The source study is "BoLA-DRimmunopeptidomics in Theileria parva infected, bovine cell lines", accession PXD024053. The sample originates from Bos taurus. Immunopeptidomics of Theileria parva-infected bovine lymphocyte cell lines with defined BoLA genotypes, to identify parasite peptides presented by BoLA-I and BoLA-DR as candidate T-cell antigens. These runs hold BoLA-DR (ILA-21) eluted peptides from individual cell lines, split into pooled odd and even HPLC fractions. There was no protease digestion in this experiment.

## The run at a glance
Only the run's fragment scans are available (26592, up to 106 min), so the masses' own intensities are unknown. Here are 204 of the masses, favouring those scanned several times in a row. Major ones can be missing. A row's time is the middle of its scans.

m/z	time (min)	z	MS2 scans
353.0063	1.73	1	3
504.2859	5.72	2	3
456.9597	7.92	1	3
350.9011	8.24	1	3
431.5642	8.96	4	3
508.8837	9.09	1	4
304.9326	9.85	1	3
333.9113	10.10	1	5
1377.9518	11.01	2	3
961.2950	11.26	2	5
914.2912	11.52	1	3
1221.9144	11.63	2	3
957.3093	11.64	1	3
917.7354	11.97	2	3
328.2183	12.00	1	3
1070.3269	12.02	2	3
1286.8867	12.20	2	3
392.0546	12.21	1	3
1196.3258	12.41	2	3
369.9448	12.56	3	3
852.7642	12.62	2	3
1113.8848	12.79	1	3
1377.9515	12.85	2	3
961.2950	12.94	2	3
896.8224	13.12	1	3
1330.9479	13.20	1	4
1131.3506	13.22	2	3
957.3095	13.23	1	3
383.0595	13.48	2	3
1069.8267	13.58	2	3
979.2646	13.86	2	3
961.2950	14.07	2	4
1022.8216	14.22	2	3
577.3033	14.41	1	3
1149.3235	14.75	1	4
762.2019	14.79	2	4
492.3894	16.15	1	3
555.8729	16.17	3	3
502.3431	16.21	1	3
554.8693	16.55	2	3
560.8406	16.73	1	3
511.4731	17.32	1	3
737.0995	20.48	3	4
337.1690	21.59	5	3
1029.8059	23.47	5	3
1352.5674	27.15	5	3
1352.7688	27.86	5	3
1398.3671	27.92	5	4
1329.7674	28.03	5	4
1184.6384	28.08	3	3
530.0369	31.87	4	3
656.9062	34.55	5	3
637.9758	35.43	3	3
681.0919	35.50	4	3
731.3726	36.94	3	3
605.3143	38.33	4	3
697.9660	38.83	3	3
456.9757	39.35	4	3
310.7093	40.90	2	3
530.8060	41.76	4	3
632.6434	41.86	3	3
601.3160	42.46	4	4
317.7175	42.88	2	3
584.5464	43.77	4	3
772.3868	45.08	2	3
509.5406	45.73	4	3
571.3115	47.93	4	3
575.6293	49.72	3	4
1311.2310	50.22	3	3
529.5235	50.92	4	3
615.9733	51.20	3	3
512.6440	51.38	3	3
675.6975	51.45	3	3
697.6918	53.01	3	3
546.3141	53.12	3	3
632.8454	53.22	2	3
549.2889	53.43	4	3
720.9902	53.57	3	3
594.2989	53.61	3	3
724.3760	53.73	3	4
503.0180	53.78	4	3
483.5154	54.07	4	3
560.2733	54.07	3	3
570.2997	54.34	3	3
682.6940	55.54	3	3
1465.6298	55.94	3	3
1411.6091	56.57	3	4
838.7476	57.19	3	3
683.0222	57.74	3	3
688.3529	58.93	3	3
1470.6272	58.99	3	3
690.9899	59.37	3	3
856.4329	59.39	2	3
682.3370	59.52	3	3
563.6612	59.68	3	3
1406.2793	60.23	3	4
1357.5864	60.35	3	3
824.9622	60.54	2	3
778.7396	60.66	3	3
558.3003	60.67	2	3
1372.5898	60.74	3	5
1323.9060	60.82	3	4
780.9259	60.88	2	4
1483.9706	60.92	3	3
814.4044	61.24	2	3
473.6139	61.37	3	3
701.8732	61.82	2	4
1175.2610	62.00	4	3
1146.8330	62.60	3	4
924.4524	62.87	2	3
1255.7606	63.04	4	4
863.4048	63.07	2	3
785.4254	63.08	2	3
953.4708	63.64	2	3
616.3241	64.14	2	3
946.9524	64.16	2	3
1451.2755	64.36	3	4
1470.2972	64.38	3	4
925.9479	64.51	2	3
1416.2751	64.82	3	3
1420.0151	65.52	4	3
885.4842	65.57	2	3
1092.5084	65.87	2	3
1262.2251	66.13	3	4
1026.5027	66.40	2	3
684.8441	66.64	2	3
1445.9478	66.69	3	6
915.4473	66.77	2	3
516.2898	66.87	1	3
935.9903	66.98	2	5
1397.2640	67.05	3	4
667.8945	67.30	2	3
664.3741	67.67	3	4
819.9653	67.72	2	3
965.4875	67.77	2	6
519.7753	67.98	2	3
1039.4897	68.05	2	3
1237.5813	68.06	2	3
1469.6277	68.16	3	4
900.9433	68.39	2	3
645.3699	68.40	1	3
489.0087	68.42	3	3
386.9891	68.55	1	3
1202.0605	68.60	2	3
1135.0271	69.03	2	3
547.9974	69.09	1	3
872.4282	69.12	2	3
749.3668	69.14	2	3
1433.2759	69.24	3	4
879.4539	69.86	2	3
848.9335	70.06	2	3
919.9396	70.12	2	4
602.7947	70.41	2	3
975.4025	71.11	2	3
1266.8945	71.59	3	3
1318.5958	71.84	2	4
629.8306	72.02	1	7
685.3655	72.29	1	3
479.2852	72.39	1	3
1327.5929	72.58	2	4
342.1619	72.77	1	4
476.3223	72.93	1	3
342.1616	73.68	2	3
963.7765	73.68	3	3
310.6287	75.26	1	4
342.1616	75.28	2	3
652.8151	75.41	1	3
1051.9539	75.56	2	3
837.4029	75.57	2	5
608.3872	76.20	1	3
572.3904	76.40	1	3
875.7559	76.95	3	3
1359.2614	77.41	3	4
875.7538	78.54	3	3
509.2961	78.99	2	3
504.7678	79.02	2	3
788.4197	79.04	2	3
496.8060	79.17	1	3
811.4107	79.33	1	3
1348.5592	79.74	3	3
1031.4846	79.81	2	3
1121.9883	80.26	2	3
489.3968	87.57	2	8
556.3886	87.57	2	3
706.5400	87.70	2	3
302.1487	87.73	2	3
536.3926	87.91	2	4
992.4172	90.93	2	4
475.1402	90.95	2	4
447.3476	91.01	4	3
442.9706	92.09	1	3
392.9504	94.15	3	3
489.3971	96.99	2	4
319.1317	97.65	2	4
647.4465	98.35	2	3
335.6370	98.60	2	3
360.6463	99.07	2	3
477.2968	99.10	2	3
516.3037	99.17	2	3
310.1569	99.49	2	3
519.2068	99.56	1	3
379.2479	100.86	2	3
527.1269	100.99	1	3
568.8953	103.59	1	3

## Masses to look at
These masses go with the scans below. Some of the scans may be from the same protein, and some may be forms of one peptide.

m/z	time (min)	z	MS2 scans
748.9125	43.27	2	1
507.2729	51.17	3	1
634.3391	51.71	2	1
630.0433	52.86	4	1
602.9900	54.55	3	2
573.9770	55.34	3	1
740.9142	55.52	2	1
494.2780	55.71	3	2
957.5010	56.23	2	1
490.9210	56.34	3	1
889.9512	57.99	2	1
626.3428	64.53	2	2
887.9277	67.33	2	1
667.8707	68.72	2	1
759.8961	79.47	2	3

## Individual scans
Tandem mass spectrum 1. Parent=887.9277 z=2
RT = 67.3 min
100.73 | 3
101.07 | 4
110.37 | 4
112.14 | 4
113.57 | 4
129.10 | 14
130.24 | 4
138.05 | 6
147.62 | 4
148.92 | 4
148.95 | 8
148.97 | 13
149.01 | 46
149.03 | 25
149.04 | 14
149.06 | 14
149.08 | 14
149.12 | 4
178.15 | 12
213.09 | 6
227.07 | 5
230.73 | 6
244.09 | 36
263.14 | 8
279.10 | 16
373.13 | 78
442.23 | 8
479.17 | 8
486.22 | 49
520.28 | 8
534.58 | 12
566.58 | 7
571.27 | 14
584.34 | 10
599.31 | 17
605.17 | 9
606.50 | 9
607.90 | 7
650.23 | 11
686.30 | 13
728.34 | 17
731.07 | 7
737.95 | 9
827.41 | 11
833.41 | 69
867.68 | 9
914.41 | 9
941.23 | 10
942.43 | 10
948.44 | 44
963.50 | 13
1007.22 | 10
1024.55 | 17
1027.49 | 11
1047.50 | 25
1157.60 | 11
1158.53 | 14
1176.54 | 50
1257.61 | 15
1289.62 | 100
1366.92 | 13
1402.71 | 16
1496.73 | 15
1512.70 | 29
ID: DQEIIEVDPDTKEML - 99%
From: Small ribosomal subunit protein eS17 (RPS17, A5PK63)
Identified fragments: [(1289.62, "y(11)"), (373.13, "b(3)"), (833.41, "y(7)"), (1176.54, "y(10)"), (486.22, "b(4)"), (948.44, "y(8)"), (244.09, "b(2)"), (1512.70, "b(13)"), (1047.50, "y(9)"), (728.34, "b(6)"), (599.31, "b(5)"), (1402.71, "y(12)"), (1158.53, "y(10)-H2O"), (571.27, "internal-PDTKE"), (827.41, "b(7)"), (942.43, "b(8)"), (263.14, "y(2)"), (442.23, "internal-PDTK"), (520.28, "y(4)"), (213.09, "internal-DP"), (227.07, "b(2)-NH3"), (101.07, "immonium Q")]

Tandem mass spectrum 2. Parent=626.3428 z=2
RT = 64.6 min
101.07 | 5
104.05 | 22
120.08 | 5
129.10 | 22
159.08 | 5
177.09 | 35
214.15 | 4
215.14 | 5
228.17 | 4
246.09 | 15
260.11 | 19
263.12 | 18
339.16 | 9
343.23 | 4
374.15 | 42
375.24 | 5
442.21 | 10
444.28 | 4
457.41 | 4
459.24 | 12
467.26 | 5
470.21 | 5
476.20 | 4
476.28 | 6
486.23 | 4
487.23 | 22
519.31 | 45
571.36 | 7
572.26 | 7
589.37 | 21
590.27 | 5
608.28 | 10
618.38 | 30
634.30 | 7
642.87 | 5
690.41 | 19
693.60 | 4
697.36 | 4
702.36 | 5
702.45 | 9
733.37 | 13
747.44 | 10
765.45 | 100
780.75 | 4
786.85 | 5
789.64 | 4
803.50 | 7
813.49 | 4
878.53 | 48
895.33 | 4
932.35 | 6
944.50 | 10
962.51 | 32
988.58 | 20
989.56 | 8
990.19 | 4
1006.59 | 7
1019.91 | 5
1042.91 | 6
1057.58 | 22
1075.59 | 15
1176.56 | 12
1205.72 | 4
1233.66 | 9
ID: GGMQIFVKTLTG - 99%
From: Polyubiquitin-C (UBC, P0CH28) (or a close relative)
Identified fragments: [(765.45, "y(7)"), (878.53, "y(8)"), (519.31, "y(5)"), (374.15, "b(4)"), (177.09, "y(2)"), (962.51, "b(9)"), (618.38, "y(6)"), (1057.58, "b(10)-H2O"), (104.05, "immonium M"), (487.23, "b(5)"), (988.58, "y(9)-H2O"), (260.11, "internal-MQ"), (1075.59, "b(10)"), (246.09, "b(3)"), (733.37, "b(7)"), (459.24, "a(5)"), (747.44, "y(7)-H2O"), (944.50, "b(9)-H2O"), (989.56, "y(9)-NH3"), (1006.59, "y(9)"), (634.30, "b(6)"), (476.28, "internal-FVKT"), (470.21, "b(5)-NH3"), (120.08, "immonium F"), (375.24, "internal-FVK"), (215.14, "internal-TL"), (101.07, "immonium Q"), (159.08, "y(2)-H2O"), (343.23, "internal-KTL"), (228.17, "internal-VK"), (444.28, "internal-KTLT")]

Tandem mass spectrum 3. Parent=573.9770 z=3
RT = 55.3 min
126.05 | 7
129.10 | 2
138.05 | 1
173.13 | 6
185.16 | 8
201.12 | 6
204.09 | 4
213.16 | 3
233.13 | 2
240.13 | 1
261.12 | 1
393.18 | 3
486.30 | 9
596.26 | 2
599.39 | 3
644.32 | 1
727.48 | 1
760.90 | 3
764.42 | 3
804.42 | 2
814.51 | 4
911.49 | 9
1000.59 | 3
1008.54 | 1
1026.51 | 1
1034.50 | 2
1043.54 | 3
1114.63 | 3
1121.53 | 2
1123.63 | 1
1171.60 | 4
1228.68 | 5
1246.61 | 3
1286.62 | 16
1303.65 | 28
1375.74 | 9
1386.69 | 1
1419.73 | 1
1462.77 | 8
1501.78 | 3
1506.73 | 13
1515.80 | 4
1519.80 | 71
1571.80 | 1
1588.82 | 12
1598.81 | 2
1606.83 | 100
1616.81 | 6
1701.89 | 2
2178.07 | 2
ID: LSGSFNNWSKLPLTR - 99%
From: 5'-AMP-activated protein kinase subunit beta-1 (PRKAB1, Q5BIS9)
Identified fragments: [(1606.83, "y(14)"), (1519.80, "y(13)"), (1588.82, "y(14)-H2O"), (486.30, "y(4)"), (1375.74, "y(11)"), (1462.77, "y(12)"), (173.13, "a(2)"), (201.12, "b(2)"), (1228.68, "y(10)"), (814.51, "y(7)"), (1501.78, "y(13)-H2O"), (599.39, "y(5)"), (1114.63, "y(9)"), (1000.59, "y(8)"), (1121.53, "b(10)"), (727.48, "y(6)"), (240.13, "b(3)-H2O")]

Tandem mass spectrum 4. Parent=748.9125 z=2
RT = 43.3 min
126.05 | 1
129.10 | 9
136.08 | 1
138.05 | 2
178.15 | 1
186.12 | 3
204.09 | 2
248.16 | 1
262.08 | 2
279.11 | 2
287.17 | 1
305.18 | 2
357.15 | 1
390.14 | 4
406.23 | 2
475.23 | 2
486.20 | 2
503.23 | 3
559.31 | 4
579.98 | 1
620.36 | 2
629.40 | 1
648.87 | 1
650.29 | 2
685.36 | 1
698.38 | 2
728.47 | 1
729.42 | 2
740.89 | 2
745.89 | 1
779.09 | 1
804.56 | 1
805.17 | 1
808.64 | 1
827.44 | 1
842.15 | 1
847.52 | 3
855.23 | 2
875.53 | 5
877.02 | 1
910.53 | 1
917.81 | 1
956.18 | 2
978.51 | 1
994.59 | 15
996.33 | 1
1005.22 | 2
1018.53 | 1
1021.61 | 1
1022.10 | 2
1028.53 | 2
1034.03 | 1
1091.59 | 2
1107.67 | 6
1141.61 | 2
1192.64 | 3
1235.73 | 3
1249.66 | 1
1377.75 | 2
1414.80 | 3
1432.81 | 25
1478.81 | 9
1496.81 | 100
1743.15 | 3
ID: GGM(ox)QIFVKTLTGKT - 99%
From: Polyubiquitin-C (UBC, P0CH28) (or a close relative)
Identified fragments: [(1496.81, "p"), (994.59, "y(9)"), (1107.67, "y(10)"), (390.14, "b(4)"), (503.23, "b(5)"), (1192.64, "b(11)"), (1235.73, "y(11)"), (847.52, "y(8)"), (262.08, "b(3)"), (620.36, "y(6)"), (1377.75, "b(13)"), (475.23, "a(5)"), (486.20, "b(5)-NH3"), (305.18, "y(3)"), (650.29, "b(6)"), (406.23, "y(4)"), (1091.59, "b(10)"), (1249.66, "b(12)"), (287.17, "y(3)-H2O"), (978.51, "b(9)"), (248.16, "y(2)")]

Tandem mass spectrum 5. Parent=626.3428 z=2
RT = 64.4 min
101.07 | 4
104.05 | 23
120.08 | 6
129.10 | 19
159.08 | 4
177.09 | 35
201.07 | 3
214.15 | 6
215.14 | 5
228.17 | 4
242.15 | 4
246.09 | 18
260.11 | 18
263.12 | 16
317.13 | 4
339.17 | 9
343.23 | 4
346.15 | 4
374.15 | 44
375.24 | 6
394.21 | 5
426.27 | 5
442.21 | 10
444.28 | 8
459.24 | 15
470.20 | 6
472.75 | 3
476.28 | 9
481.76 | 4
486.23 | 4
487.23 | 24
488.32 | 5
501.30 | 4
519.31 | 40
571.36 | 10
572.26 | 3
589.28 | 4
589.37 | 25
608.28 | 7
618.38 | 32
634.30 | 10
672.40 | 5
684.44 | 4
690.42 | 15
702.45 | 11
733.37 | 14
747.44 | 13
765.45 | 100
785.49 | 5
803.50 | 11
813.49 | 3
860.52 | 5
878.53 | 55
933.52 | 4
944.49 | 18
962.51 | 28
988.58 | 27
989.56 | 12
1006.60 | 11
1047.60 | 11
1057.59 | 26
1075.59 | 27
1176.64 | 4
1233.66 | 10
The same precursor as scan 2 and at about the same time. The peaks in common include that scan's b(9), b(10), y(2), y(5), y(6), y(7), y(8) and y(9).
ID: GGMQIFVKTLTG - 99%
From: Polyubiquitin-C (UBC, P0CH28) (or a close relative)
Identified fragments: [(765.45, "y(7)"), (878.53, "y(8)"), (374.15, "b(4)"), (519.31, "y(5)"), (177.09, "y(2)"), (618.38, "y(6)"), (962.51, "b(9)"), (988.58, "y(9)-H2O"), (1075.59, "b(10)"), (1057.59, "b(10)-H2O"), (487.23, "b(5)"), (104.05, "immonium M"), (260.11, "internal-MQ"), (944.49, "b(9)-H2O"), (246.09, "b(3)"), (459.24, "a(5)"), (733.37, "b(7)"), (747.44, "y(7)-H2O"), (989.56, "y(9)-NH3"), (1006.60, "y(9)"), (1047.60, "a(10)"), (634.30, "b(6)"), (476.28, "internal-FVKT"), (444.28, "internal-KTLT"), (470.20, "b(5)-NH3"), (120.08, "immonium F"), (214.15, "internal-QI-CO"), (375.24, "internal-FVK"), (215.14, "internal-TL"), (488.32, "internal-IFVK"), (860.52, "y(8)-H2O"), (228.17, "internal-VK"), (1176.64, "b(11)"), (343.23, "internal-KTL"), (101.07, "immonium Q"), (501.30, "y(5)-H2O"), (481.76, "b(9)++"), (242.15, "internal-QI"), (346.15, "a(4)"), (159.08, "y(2)-H2O"), (317.13, "internal-GMQ"), (472.75, "b(9)-H2O++")]

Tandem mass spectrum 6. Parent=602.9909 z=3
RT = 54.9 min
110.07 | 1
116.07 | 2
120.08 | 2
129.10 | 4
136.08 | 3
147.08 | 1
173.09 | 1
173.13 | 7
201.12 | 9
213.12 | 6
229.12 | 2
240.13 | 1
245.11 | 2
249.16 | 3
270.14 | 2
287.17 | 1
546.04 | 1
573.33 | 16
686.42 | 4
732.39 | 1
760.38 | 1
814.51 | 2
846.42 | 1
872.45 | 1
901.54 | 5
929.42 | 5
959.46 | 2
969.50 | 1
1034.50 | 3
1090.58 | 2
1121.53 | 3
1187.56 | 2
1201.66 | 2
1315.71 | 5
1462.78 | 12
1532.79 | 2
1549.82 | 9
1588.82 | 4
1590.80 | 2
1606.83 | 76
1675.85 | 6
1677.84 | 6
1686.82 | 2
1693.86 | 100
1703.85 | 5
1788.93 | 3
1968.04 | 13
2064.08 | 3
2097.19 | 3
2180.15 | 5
Against scan 3, this peptide measures about 87.04 Da heavier. The peaks in common include that scan's b(2) and b(10). Moved by the same mass: scan 3's y(4) to 573.33 (y(5) here), y(5) to 686.42 (y(6) here), y(6) to 814.51 (y(7) here), y(7) to 901.54 (y(8) here), y(9) to 1201.66 (y(10) here).
ID: LSGSFNNWSKLPLTRS - 99%
From: 5'-AMP-activated protein kinase subunit beta-1 (PRKAB1, Q5BIS9)
Identified fragments: [(1693.86, "y(15)"), (1606.83, "y(14)"), (573.33, "y(5)"), (1462.78, "y(12)"), (201.12, "b(2)"), (1549.82, "y(13)"), (173.13, "a(2)"), (1675.85, "y(15)-H2O"), (1315.71, "y(11)"), (901.54, "y(8)"), (1588.82, "y(14)-H2O"), (686.42, "y(6)"), (1121.53, "b(10)"), (1532.79, "y(13)-NH3"), (120.08, "immonium F"), (814.51, "y(7)"), (1201.66, "y(10)"), (287.17, "y(5)++"), (240.13, "b(3)-H2O")]

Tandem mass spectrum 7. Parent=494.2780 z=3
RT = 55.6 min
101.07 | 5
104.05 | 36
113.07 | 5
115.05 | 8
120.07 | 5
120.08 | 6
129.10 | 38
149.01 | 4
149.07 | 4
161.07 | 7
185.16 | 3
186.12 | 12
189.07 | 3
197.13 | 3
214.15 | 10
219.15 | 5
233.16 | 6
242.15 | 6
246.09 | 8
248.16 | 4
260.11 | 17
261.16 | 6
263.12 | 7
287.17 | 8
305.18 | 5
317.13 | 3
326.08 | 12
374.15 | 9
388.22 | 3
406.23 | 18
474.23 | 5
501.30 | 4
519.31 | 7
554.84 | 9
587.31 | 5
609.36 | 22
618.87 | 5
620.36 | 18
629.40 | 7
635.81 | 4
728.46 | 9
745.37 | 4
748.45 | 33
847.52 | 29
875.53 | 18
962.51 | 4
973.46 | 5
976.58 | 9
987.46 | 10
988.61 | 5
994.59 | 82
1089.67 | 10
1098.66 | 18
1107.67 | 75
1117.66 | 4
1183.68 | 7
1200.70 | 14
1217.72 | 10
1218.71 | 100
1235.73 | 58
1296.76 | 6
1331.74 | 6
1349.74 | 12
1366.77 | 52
Relative to scan 4, this peptide measures about 16.00 Da lighter. Shared peaks include scan 4's y(2), y(3), y(4), y(6), y(8), y(9), y(10) and y(11). Shifted by that mass: scan 4's b(3) to 246.09, b(4) to 374.15, b(9) to 962.51.
ID: GGMQIFVKTLTGKT - 99%
From: Polyubiquitin-C (UBC, P0CH28) (or a close relative)
Identified fragments: [(1218.71, "y(11)-NH3"), (994.59, "y(9)"), (1107.67, "y(10)"), (1235.73, "y(11)"), (1366.77, "y(12)"), (104.05, "immonium M"), (748.45, "y(7)"), (847.52, "y(8)"), (609.36, "y(11)-H2O++"), (406.23, "y(4)"), (620.36, "y(6)"), (260.11, "internal-MQ"), (1349.74, "y(12)-NH3"), (186.12, "internal-GK"), (1217.72, "y(11)-H2O"), (214.15, "internal-QI-CO"), (1089.67, "y(10)-H2O"), (374.15, "b(4)"), (976.58, "y(9)-H2O"), (246.09, "b(3)"), (115.05, "b(2)"), (287.17, "y(3)-H2O"), (519.31, "y(5)"), (161.07, "internal-GM-CO"), (261.16, "internal-IF"), (233.16, "internal-IF-CO"), (120.08, "immonium F"), (242.15, "internal-QI"), (305.18, "y(3)"), (120.07, "y(1)"), (101.07, "immonium Q"), (248.16, "y(2)"), (962.51, "b(9)"), (501.30, "y(5)-H2O"), (388.22, "y(4)-H2O"), (189.07, "internal-GM"), (317.13, "internal-GMQ")]

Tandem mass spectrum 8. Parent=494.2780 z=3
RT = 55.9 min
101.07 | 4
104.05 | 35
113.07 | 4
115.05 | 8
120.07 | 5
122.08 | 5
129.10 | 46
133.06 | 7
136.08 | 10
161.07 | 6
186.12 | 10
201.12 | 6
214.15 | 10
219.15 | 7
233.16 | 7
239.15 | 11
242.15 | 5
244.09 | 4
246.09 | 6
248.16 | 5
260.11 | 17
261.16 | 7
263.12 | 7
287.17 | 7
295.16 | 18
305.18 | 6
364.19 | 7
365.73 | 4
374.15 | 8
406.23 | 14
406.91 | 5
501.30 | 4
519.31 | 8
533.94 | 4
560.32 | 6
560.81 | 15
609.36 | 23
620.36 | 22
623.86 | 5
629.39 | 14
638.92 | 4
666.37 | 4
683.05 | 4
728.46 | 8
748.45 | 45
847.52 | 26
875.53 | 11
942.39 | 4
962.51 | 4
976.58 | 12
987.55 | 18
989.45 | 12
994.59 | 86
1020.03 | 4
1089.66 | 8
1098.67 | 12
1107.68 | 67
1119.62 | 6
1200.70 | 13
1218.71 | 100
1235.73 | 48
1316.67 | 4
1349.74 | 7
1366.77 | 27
The same precursor as scan 7 and at about the same time. The peaks in common include scan 7's y(5), y(6), y(7), y(8), y(9), y(10), y(11) and y(12).
ID: GGMQIFVKTLTGKT - 99%
From: Polyubiquitin-C (UBC, P0CH28) (or a close relative)
Identified fragments: [(1218.71, "y(11)-NH3"), (994.59, "y(9)"), (1107.68, "y(10)"), (1235.73, "y(11)"), (748.45, "y(7)"), (104.05, "immonium M"), (1366.77, "y(12)"), (847.52, "y(8)"), (609.36, "y(11)-H2O++"), (620.36, "y(6)"), (260.11, "internal-MQ"), (406.23, "y(4)"), (976.58, "y(9)-H2O"), (214.15, "internal-QI-CO"), (186.12, "internal-GK"), (115.05, "b(2)"), (519.31, "y(5)"), (374.15, "b(4)"), (1089.66, "y(10)-H2O"), (287.17, "y(3)-H2O"), (233.16, "internal-IF-CO"), (261.16, "internal-IF"), (1349.74, "y(12)-NH3"), (246.09, "b(3)"), (305.18, "y(3)"), (242.15, "internal-QI"), (248.16, "y(2)"), (120.07, "y(1)"), (962.51, "b(9)"), (365.73, "y(7)-H2O++"), (501.30, "y(5)-H2O"), (101.07, "immonium Q")]

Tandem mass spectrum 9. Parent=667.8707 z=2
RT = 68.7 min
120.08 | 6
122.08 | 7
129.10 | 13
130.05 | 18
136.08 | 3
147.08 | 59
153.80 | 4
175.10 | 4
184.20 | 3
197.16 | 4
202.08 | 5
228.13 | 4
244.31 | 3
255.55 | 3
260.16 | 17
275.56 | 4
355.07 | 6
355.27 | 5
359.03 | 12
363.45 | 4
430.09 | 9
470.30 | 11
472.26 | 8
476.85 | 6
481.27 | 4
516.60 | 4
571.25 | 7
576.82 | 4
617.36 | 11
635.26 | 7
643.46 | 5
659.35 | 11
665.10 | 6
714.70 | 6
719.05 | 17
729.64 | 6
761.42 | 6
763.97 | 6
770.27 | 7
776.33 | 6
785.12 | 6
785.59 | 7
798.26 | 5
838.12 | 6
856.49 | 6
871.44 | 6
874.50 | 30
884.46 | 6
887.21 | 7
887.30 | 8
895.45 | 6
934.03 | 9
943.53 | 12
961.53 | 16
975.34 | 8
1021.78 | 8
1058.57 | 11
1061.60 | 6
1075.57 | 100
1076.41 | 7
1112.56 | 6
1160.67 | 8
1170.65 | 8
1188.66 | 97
ID: KLLDFGSLSNLQ - 99%
From: Small ribosomal subunit protein eS17 (RPS17, A5PK63)
Identified fragments: [(1075.57, "b(10)"), (1188.66, "b(11)"), (147.08, "y(1)"), (874.50, "b(8)"), (130.05, "y(1)-NH3"), (260.16, "y(2)"), (961.53, "b(9)"), (943.53, "b(9)-H2O"), (659.35, "p-NH3++"), (470.30, "b(4)"), (617.36, "b(5)"), (1160.67, "a(11)"), (472.26, "b(9)-H2O++"), (1170.65, "b(11)-H2O"), (120.08, "immonium F"), (856.49, "b(8)-H2O"), (761.42, "b(7)"), (202.08, "internal-SN"), (355.27, "b(3)"), (481.27, "b(9)++"), (228.13, "internal-NL")]

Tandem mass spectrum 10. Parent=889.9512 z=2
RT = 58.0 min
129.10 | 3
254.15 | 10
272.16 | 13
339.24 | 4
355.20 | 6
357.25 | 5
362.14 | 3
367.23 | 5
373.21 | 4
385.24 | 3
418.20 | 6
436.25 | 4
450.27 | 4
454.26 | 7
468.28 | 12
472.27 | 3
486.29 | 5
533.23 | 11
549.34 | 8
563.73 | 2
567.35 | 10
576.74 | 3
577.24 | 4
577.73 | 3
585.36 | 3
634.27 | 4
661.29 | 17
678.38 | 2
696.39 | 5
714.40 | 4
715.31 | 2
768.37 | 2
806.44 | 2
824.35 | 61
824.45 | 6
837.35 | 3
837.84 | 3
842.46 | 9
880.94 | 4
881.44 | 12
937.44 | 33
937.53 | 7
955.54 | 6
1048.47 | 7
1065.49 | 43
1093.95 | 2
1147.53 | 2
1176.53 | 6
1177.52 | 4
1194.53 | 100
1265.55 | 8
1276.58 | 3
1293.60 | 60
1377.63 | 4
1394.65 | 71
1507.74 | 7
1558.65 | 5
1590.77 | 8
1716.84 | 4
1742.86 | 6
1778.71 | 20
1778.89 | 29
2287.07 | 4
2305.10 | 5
ID: LGTLTVEQIYQDRDQ - 99%
From: Flotillin-2 (FLOT2, A6QLR4)
Identified fragments: [(1194.53, "y(9)"), (1394.65, "y(11)"), (824.35, "y(6)"), (1293.60, "y(10)"), (1065.49, "y(8)"), (937.44, "y(7)"), (1778.89, "p"), (661.29, "y(5)"), (272.16, "b(3)"), (468.28, "b(5)-H2O"), (881.44, "p-NH3++"), (533.23, "y(4)"), (254.15, "b(3)-H2O"), (567.35, "b(6)-H2O"), (842.46, "b(8)"), (1590.77, "y(13)-H2O"), (1507.74, "y(12)"), (1048.47, "y(8)-NH3"), (937.53, "b(9)-H2O"), (824.45, "b(8)-H2O"), (955.54, "b(9)"), (1176.53, "y(9)-H2O"), (418.20, "y(3)"), (486.29, "b(5)"), (367.23, "b(4)-H2O"), (696.39, "b(7)-H2O"), (357.25, "a(4)"), (880.94, "p-H2O++"), (1177.52, "y(9)-NH3"), (714.40, "b(7)"), (1377.63, "y(11)-NH3"), (373.21, "internal-GTLT"), (1276.58, "y(10)-NH3"), (585.36, "b(6)"), (385.24, "b(4)")]

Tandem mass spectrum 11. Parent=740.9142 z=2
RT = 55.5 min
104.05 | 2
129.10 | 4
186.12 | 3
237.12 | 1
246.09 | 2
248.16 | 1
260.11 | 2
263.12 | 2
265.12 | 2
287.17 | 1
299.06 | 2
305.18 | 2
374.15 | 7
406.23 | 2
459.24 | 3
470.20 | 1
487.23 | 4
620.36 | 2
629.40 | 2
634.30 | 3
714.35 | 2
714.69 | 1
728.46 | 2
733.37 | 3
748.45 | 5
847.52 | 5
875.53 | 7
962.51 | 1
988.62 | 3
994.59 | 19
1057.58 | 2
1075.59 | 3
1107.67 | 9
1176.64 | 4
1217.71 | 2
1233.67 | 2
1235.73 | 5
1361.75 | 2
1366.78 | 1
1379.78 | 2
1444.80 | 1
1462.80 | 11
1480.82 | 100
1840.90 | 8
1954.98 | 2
Same neutral mass as scan 7, in a different charge state and at about the same time. Shared peaks include that scan's y(4), y(6), y(7), y(8), y(9), y(10), y(11) and y(12).
ID: GGMQIFVKTLTGKT - 99%
From: Polyubiquitin-C (UBC, P0CH28) (or a close relative)
Identified fragments: [(1480.82, "p"), (994.59, "y(9)"), (1107.67, "y(10)"), (374.15, "b(4)"), (847.52, "y(8)"), (748.45, "y(7)"), (1235.73, "y(11)"), (1176.64, "b(11)"), (487.23, "b(5)"), (459.24, "a(5)"), (634.30, "b(6)"), (733.37, "b(7)"), (1075.59, "b(10)"), (305.18, "y(3)"), (1233.67, "b(12)"), (246.09, "b(3)"), (1057.58, "b(10)-H2O"), (620.36, "y(6)"), (104.05, "immonium M"), (406.23, "y(4)"), (1217.71, "y(11)-H2O"), (1361.75, "b(13)"), (287.17, "y(3)-H2O"), (1366.78, "y(12)"), (962.51, "b(9)"), (470.20, "b(5)-NH3"), (248.16, "y(2)")]

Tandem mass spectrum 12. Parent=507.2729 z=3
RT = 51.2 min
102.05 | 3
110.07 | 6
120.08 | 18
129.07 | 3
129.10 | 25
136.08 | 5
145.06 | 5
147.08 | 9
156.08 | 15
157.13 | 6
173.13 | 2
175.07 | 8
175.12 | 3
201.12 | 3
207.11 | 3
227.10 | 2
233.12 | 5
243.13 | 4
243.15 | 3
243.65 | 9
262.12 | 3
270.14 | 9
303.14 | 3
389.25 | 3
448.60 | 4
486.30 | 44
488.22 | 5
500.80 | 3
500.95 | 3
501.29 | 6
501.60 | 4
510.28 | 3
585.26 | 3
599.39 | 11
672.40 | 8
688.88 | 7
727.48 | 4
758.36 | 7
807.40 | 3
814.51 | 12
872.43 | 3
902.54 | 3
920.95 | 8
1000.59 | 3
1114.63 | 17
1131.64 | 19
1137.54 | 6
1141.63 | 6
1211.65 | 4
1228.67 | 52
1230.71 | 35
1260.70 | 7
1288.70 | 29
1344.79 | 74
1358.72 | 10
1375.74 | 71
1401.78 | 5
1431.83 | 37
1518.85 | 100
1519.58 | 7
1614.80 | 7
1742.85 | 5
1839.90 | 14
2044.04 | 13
Compared with scan 3, the neutral mass is about 200.11 Da lighter. Shared peaks include that scan's y(4), y(5), y(6), y(7), y(8), y(9), y(10) and y(11).
ID: GSFNNWSKLPLTR - 99%
From: 5'-AMP-activated protein kinase subunit beta-1 (PRKAB1, Q5BIS9)
Identified fragments: [(1375.74, "y(11)"), (1228.67, "y(10)"), (486.30, "y(4)"), (120.08, "immonium F"), (1114.63, "y(9)"), (814.51, "y(7)"), (599.39, "y(5)"), (1358.72, "y(11)-NH3"), (243.65, "y(4)++"), (145.06, "b(2)"), (1211.65, "y(10)-NH3"), (501.60, "p-NH3+++"), (727.48, "y(6)"), (1000.59, "y(8)"), (389.25, "y(3)"), (500.80, "y(8)++"), (175.12, "y(1)")]
Another precursor seems to contribute: SSLVLRFVKGQFH [z=3] - y(1) 156.08, b(2) 175.07, y(2) 303.14, y(4) 488.22, b(8) 902.54, y(9) 1131.64, y(10) 1230.71

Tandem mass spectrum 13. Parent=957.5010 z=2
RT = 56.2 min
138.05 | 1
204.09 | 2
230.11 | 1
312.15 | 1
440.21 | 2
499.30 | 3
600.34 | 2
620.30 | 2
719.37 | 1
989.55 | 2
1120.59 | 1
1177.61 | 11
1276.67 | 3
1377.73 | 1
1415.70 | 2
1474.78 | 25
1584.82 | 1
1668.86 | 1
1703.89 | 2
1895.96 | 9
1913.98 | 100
ID: (pyro)-QVTQPTVGMNFKTPRGAV - 99%
From: Small ribosomal subunit protein eS17 (RPS17, A5PK63)
Identified fragments: [(1913.98, "p"), (1474.78, "y(14)"), (1177.61, "y(11)"), (1276.67, "y(12)"), (499.30, "y(5)"), (1415.70, "b(13)"), (600.34, "y(6)"), (989.55, "y(9)"), (440.21, "b(4)"), (1703.89, "y(16)"), (620.30, "b(6)-H2O"), (719.37, "b(7)-H2O"), (1584.82, "y(15)-H2O"), (1668.86, "b(15)"), (1377.73, "y(13)"), (1120.59, "y(10)"), (312.15, "b(3)")]

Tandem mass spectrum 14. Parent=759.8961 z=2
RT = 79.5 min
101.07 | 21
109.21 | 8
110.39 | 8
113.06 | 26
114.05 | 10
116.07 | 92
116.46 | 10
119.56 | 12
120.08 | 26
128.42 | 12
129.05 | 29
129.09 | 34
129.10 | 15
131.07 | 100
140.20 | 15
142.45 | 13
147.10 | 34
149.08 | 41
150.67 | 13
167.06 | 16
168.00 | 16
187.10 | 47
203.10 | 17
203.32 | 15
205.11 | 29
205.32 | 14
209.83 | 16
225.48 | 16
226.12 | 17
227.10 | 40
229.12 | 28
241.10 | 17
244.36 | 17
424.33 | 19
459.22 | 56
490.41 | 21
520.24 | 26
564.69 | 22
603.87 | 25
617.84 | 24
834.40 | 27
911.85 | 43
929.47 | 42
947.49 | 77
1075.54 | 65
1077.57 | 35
ID: LDFGSLSNLQVTQP - 90%
From: Small ribosomal subunit protein eS17 (RPS17, A5PK63)
Identified fragments: [(116.07, "y(1)"), (947.49, "b(9)"), (1075.54, "b(10)"), (929.47, "b(9)-H2O"), (227.10, "y(2)-NH3"), (229.12, "b(2)"), (834.40, "b(8)"), (520.24, "b(5)"), (120.08, "immonium F"), (101.07, "immonium Q"), (226.12, "y(2)-H2O")]

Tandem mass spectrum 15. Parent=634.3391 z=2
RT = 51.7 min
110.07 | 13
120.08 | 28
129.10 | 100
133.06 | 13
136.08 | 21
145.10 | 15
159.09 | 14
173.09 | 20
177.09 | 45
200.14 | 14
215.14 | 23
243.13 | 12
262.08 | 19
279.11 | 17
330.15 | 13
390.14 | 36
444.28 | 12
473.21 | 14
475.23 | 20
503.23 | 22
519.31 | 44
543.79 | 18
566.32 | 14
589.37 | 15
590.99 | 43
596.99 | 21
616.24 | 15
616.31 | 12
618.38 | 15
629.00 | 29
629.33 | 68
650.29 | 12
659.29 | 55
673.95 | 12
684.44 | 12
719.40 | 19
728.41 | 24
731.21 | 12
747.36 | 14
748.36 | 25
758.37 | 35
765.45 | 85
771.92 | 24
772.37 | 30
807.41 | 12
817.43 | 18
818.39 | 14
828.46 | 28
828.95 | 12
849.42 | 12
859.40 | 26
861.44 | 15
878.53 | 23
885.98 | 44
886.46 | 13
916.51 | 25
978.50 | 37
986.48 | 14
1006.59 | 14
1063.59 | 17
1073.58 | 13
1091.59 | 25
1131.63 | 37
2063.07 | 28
Compared with scan 2, the neutral mass is about 15.99 Da heavier. Shared peaks include scan 2's y(2), y(5), y(6), y(7), y(8) and y(9). Moved by the same mass: scan 2's b(3) to 262.08, b(4) to 390.14, b(5) to 503.23, b(6) to 650.29, b(9) to 978.50.
ID: GGM(ox)QIFVKTLTG - 99%
From: Polyubiquitin-C (UBC, P0CH28) (or a close relative)
Identified fragments: [(765.45, "y(7)"), (177.09, "y(2)"), (519.31, "y(5)"), (978.50, "b(9)"), (390.14, "b(4)"), (120.08, "immonium F"), (1091.59, "b(10)"), (878.53, "y(8)"), (503.23, "b(5)"), (475.23, "a(5)"), (262.08, "b(3)"), (1063.59, "a(10)"), (618.38, "y(6)"), (1006.59, "y(9)"), (1073.58, "b(10)-H2O"), (444.28, "internal-KTLT"), (650.29, "b(6)")]
Another precursor seems to contribute: RDSNWISKVQKLSLDN [z=3] - y(1) 133.06, b(4) 473.21, b(5) 659.29, b(6) 772.37, y(7) 817.43, b(7) 859.40, y(8) 916.51, y(10) 1131.63

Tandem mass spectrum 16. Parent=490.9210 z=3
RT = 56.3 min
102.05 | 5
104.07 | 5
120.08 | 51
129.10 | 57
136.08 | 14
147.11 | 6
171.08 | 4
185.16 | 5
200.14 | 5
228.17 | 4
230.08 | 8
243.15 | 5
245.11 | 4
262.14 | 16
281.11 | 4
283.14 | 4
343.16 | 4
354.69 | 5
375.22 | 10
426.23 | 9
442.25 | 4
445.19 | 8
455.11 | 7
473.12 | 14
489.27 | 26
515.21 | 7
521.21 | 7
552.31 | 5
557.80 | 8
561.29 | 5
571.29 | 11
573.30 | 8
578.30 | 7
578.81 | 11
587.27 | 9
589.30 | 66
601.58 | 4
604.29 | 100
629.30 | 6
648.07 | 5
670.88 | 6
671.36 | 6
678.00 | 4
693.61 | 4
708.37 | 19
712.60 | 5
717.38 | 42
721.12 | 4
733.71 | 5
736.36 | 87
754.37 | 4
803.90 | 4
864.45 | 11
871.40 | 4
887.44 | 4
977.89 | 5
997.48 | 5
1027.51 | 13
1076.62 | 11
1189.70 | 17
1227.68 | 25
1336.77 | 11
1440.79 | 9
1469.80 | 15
ID: ESVKYFLDNLDK - 99%
From: G protein subunit alpha 13 (GNA13, G5E6P3)
Identified fragments: [(604.29, "y(5)"), (736.36, "b(6)-H2O"), (589.30, "b(5)-H2O"), (129.10, "y(1)-H2O"), (120.08, "immonium F"), (717.38, "y(6)"), (489.27, "y(4)"), (262.14, "y(2)"), (136.08, "immonium Y"), (1027.51, "y(8)"), (864.45, "y(7)"), (375.22, "y(3)"), (426.23, "b(4)-H2O"), (587.27, "y(5)-NH3"), (230.08, "internal-DN"), (578.30, "y(9)++"), (147.11, "y(1)"), (671.36, "y(11)++"), (102.05, "a(1)"), (552.31, "internal-KYFL"), (754.37, "b(6)"), (343.16, "internal-LDN"), (228.17, "internal-VK"), (245.11, "y(2)-NH3")]

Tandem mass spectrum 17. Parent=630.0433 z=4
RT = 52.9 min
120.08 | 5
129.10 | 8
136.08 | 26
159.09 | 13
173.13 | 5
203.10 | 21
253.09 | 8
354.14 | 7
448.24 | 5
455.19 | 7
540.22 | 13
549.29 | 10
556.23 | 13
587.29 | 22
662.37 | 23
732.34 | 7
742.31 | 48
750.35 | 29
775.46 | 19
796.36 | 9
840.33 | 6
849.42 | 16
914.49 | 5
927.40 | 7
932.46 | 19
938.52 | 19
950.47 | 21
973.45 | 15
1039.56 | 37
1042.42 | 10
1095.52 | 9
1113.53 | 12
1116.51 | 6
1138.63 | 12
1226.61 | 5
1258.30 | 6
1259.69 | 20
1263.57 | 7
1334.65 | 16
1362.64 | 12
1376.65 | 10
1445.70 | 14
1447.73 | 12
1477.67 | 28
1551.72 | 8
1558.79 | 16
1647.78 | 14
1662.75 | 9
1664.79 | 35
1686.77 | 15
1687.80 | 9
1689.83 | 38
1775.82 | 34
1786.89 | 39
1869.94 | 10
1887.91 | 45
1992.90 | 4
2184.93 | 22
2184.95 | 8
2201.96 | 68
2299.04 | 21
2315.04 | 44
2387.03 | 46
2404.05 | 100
ID: LPEGEHQYKFFVDGQWTHDPS - 90%
From: 5'-AMP-activated protein kinase subunit beta-1 (PRKAB1, Q5BIS9)
Identified fragments: [(2404.05, "y(20)"), (742.31, "y(6)"), (2387.03, "y(20)-NH3"), (2315.04, "b(19)"), (1775.82, "b(15)"), (136.08, "immonium Y"), (203.10, "y(2)"), (1647.78, "b(14)"), (556.23, "y(5)"), (159.09, "immonium W"), (540.22, "internal-WTHD"), (1376.65, "b(11)"), (1042.42, "y(9)"), (354.14, "internal-THD"), (455.19, "y(4)"), (927.40, "y(8)"), (120.08, "immonium F")]

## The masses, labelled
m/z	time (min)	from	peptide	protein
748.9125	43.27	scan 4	GGM(ox)QIFVKTLTGKT	UBC (or a close relative)
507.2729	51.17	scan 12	GSFNNWSKLPLTR	PRKAB1
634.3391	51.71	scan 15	GGM(ox)QIFVKTLTG	UBC (or a close relative)
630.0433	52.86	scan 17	LPEGEHQYKFFVDGQWTHDPS	PRKAB1
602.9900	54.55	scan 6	LSGSFNNWSKLPLTRS	PRKAB1
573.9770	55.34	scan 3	LSGSFNNWSKLPLTR	PRKAB1
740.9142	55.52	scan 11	GGMQIFVKTLTGKT	UBC (or a close relative)
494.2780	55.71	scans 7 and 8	GGMQIFVKTLTGKT	UBC (or a close relative)
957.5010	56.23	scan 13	(pyro)-QVTQPTVGMNFKTPRGAV	RPS17
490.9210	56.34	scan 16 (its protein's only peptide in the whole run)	ESVKYFLDNLDK	GNA13 (rests on one peptide)
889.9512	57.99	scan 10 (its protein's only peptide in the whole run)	LGTLTVEQIYQDRDQ	FLOT2 (rests on one peptide)
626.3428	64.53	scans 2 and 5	GGMQIFVKTLTG	UBC (or a close relative)
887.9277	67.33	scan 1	DQEIIEVDPDTKEML	RPS17
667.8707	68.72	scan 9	KLLDFGSLSNLQ	RPS17
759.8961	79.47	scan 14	LDFGSLSNLQVTQP	RPS17

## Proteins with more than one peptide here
- Scans 1, 9, 13 and 14: 4 peptides of Small ribosomal subunit protein eS17 (RPS17, A5PK63). These scans cover residues 92-135 of its 135 residues.
- Scans 2, 4, 5, 7, 8, 11 and 15: 2 peptides of Polyubiquitin-C (UBC, P0CH28). These scans cover residues 75-88 of its 690 residues. Each could also come from a close relative.
- Scans 3, 6, 12 and 17: 4 peptides of 5'-AMP-activated protein kinase subunit beta-1 (PRKAB1, Q5BIS9). These scans cover residues 93-108 and 118-138 of its 270 residues.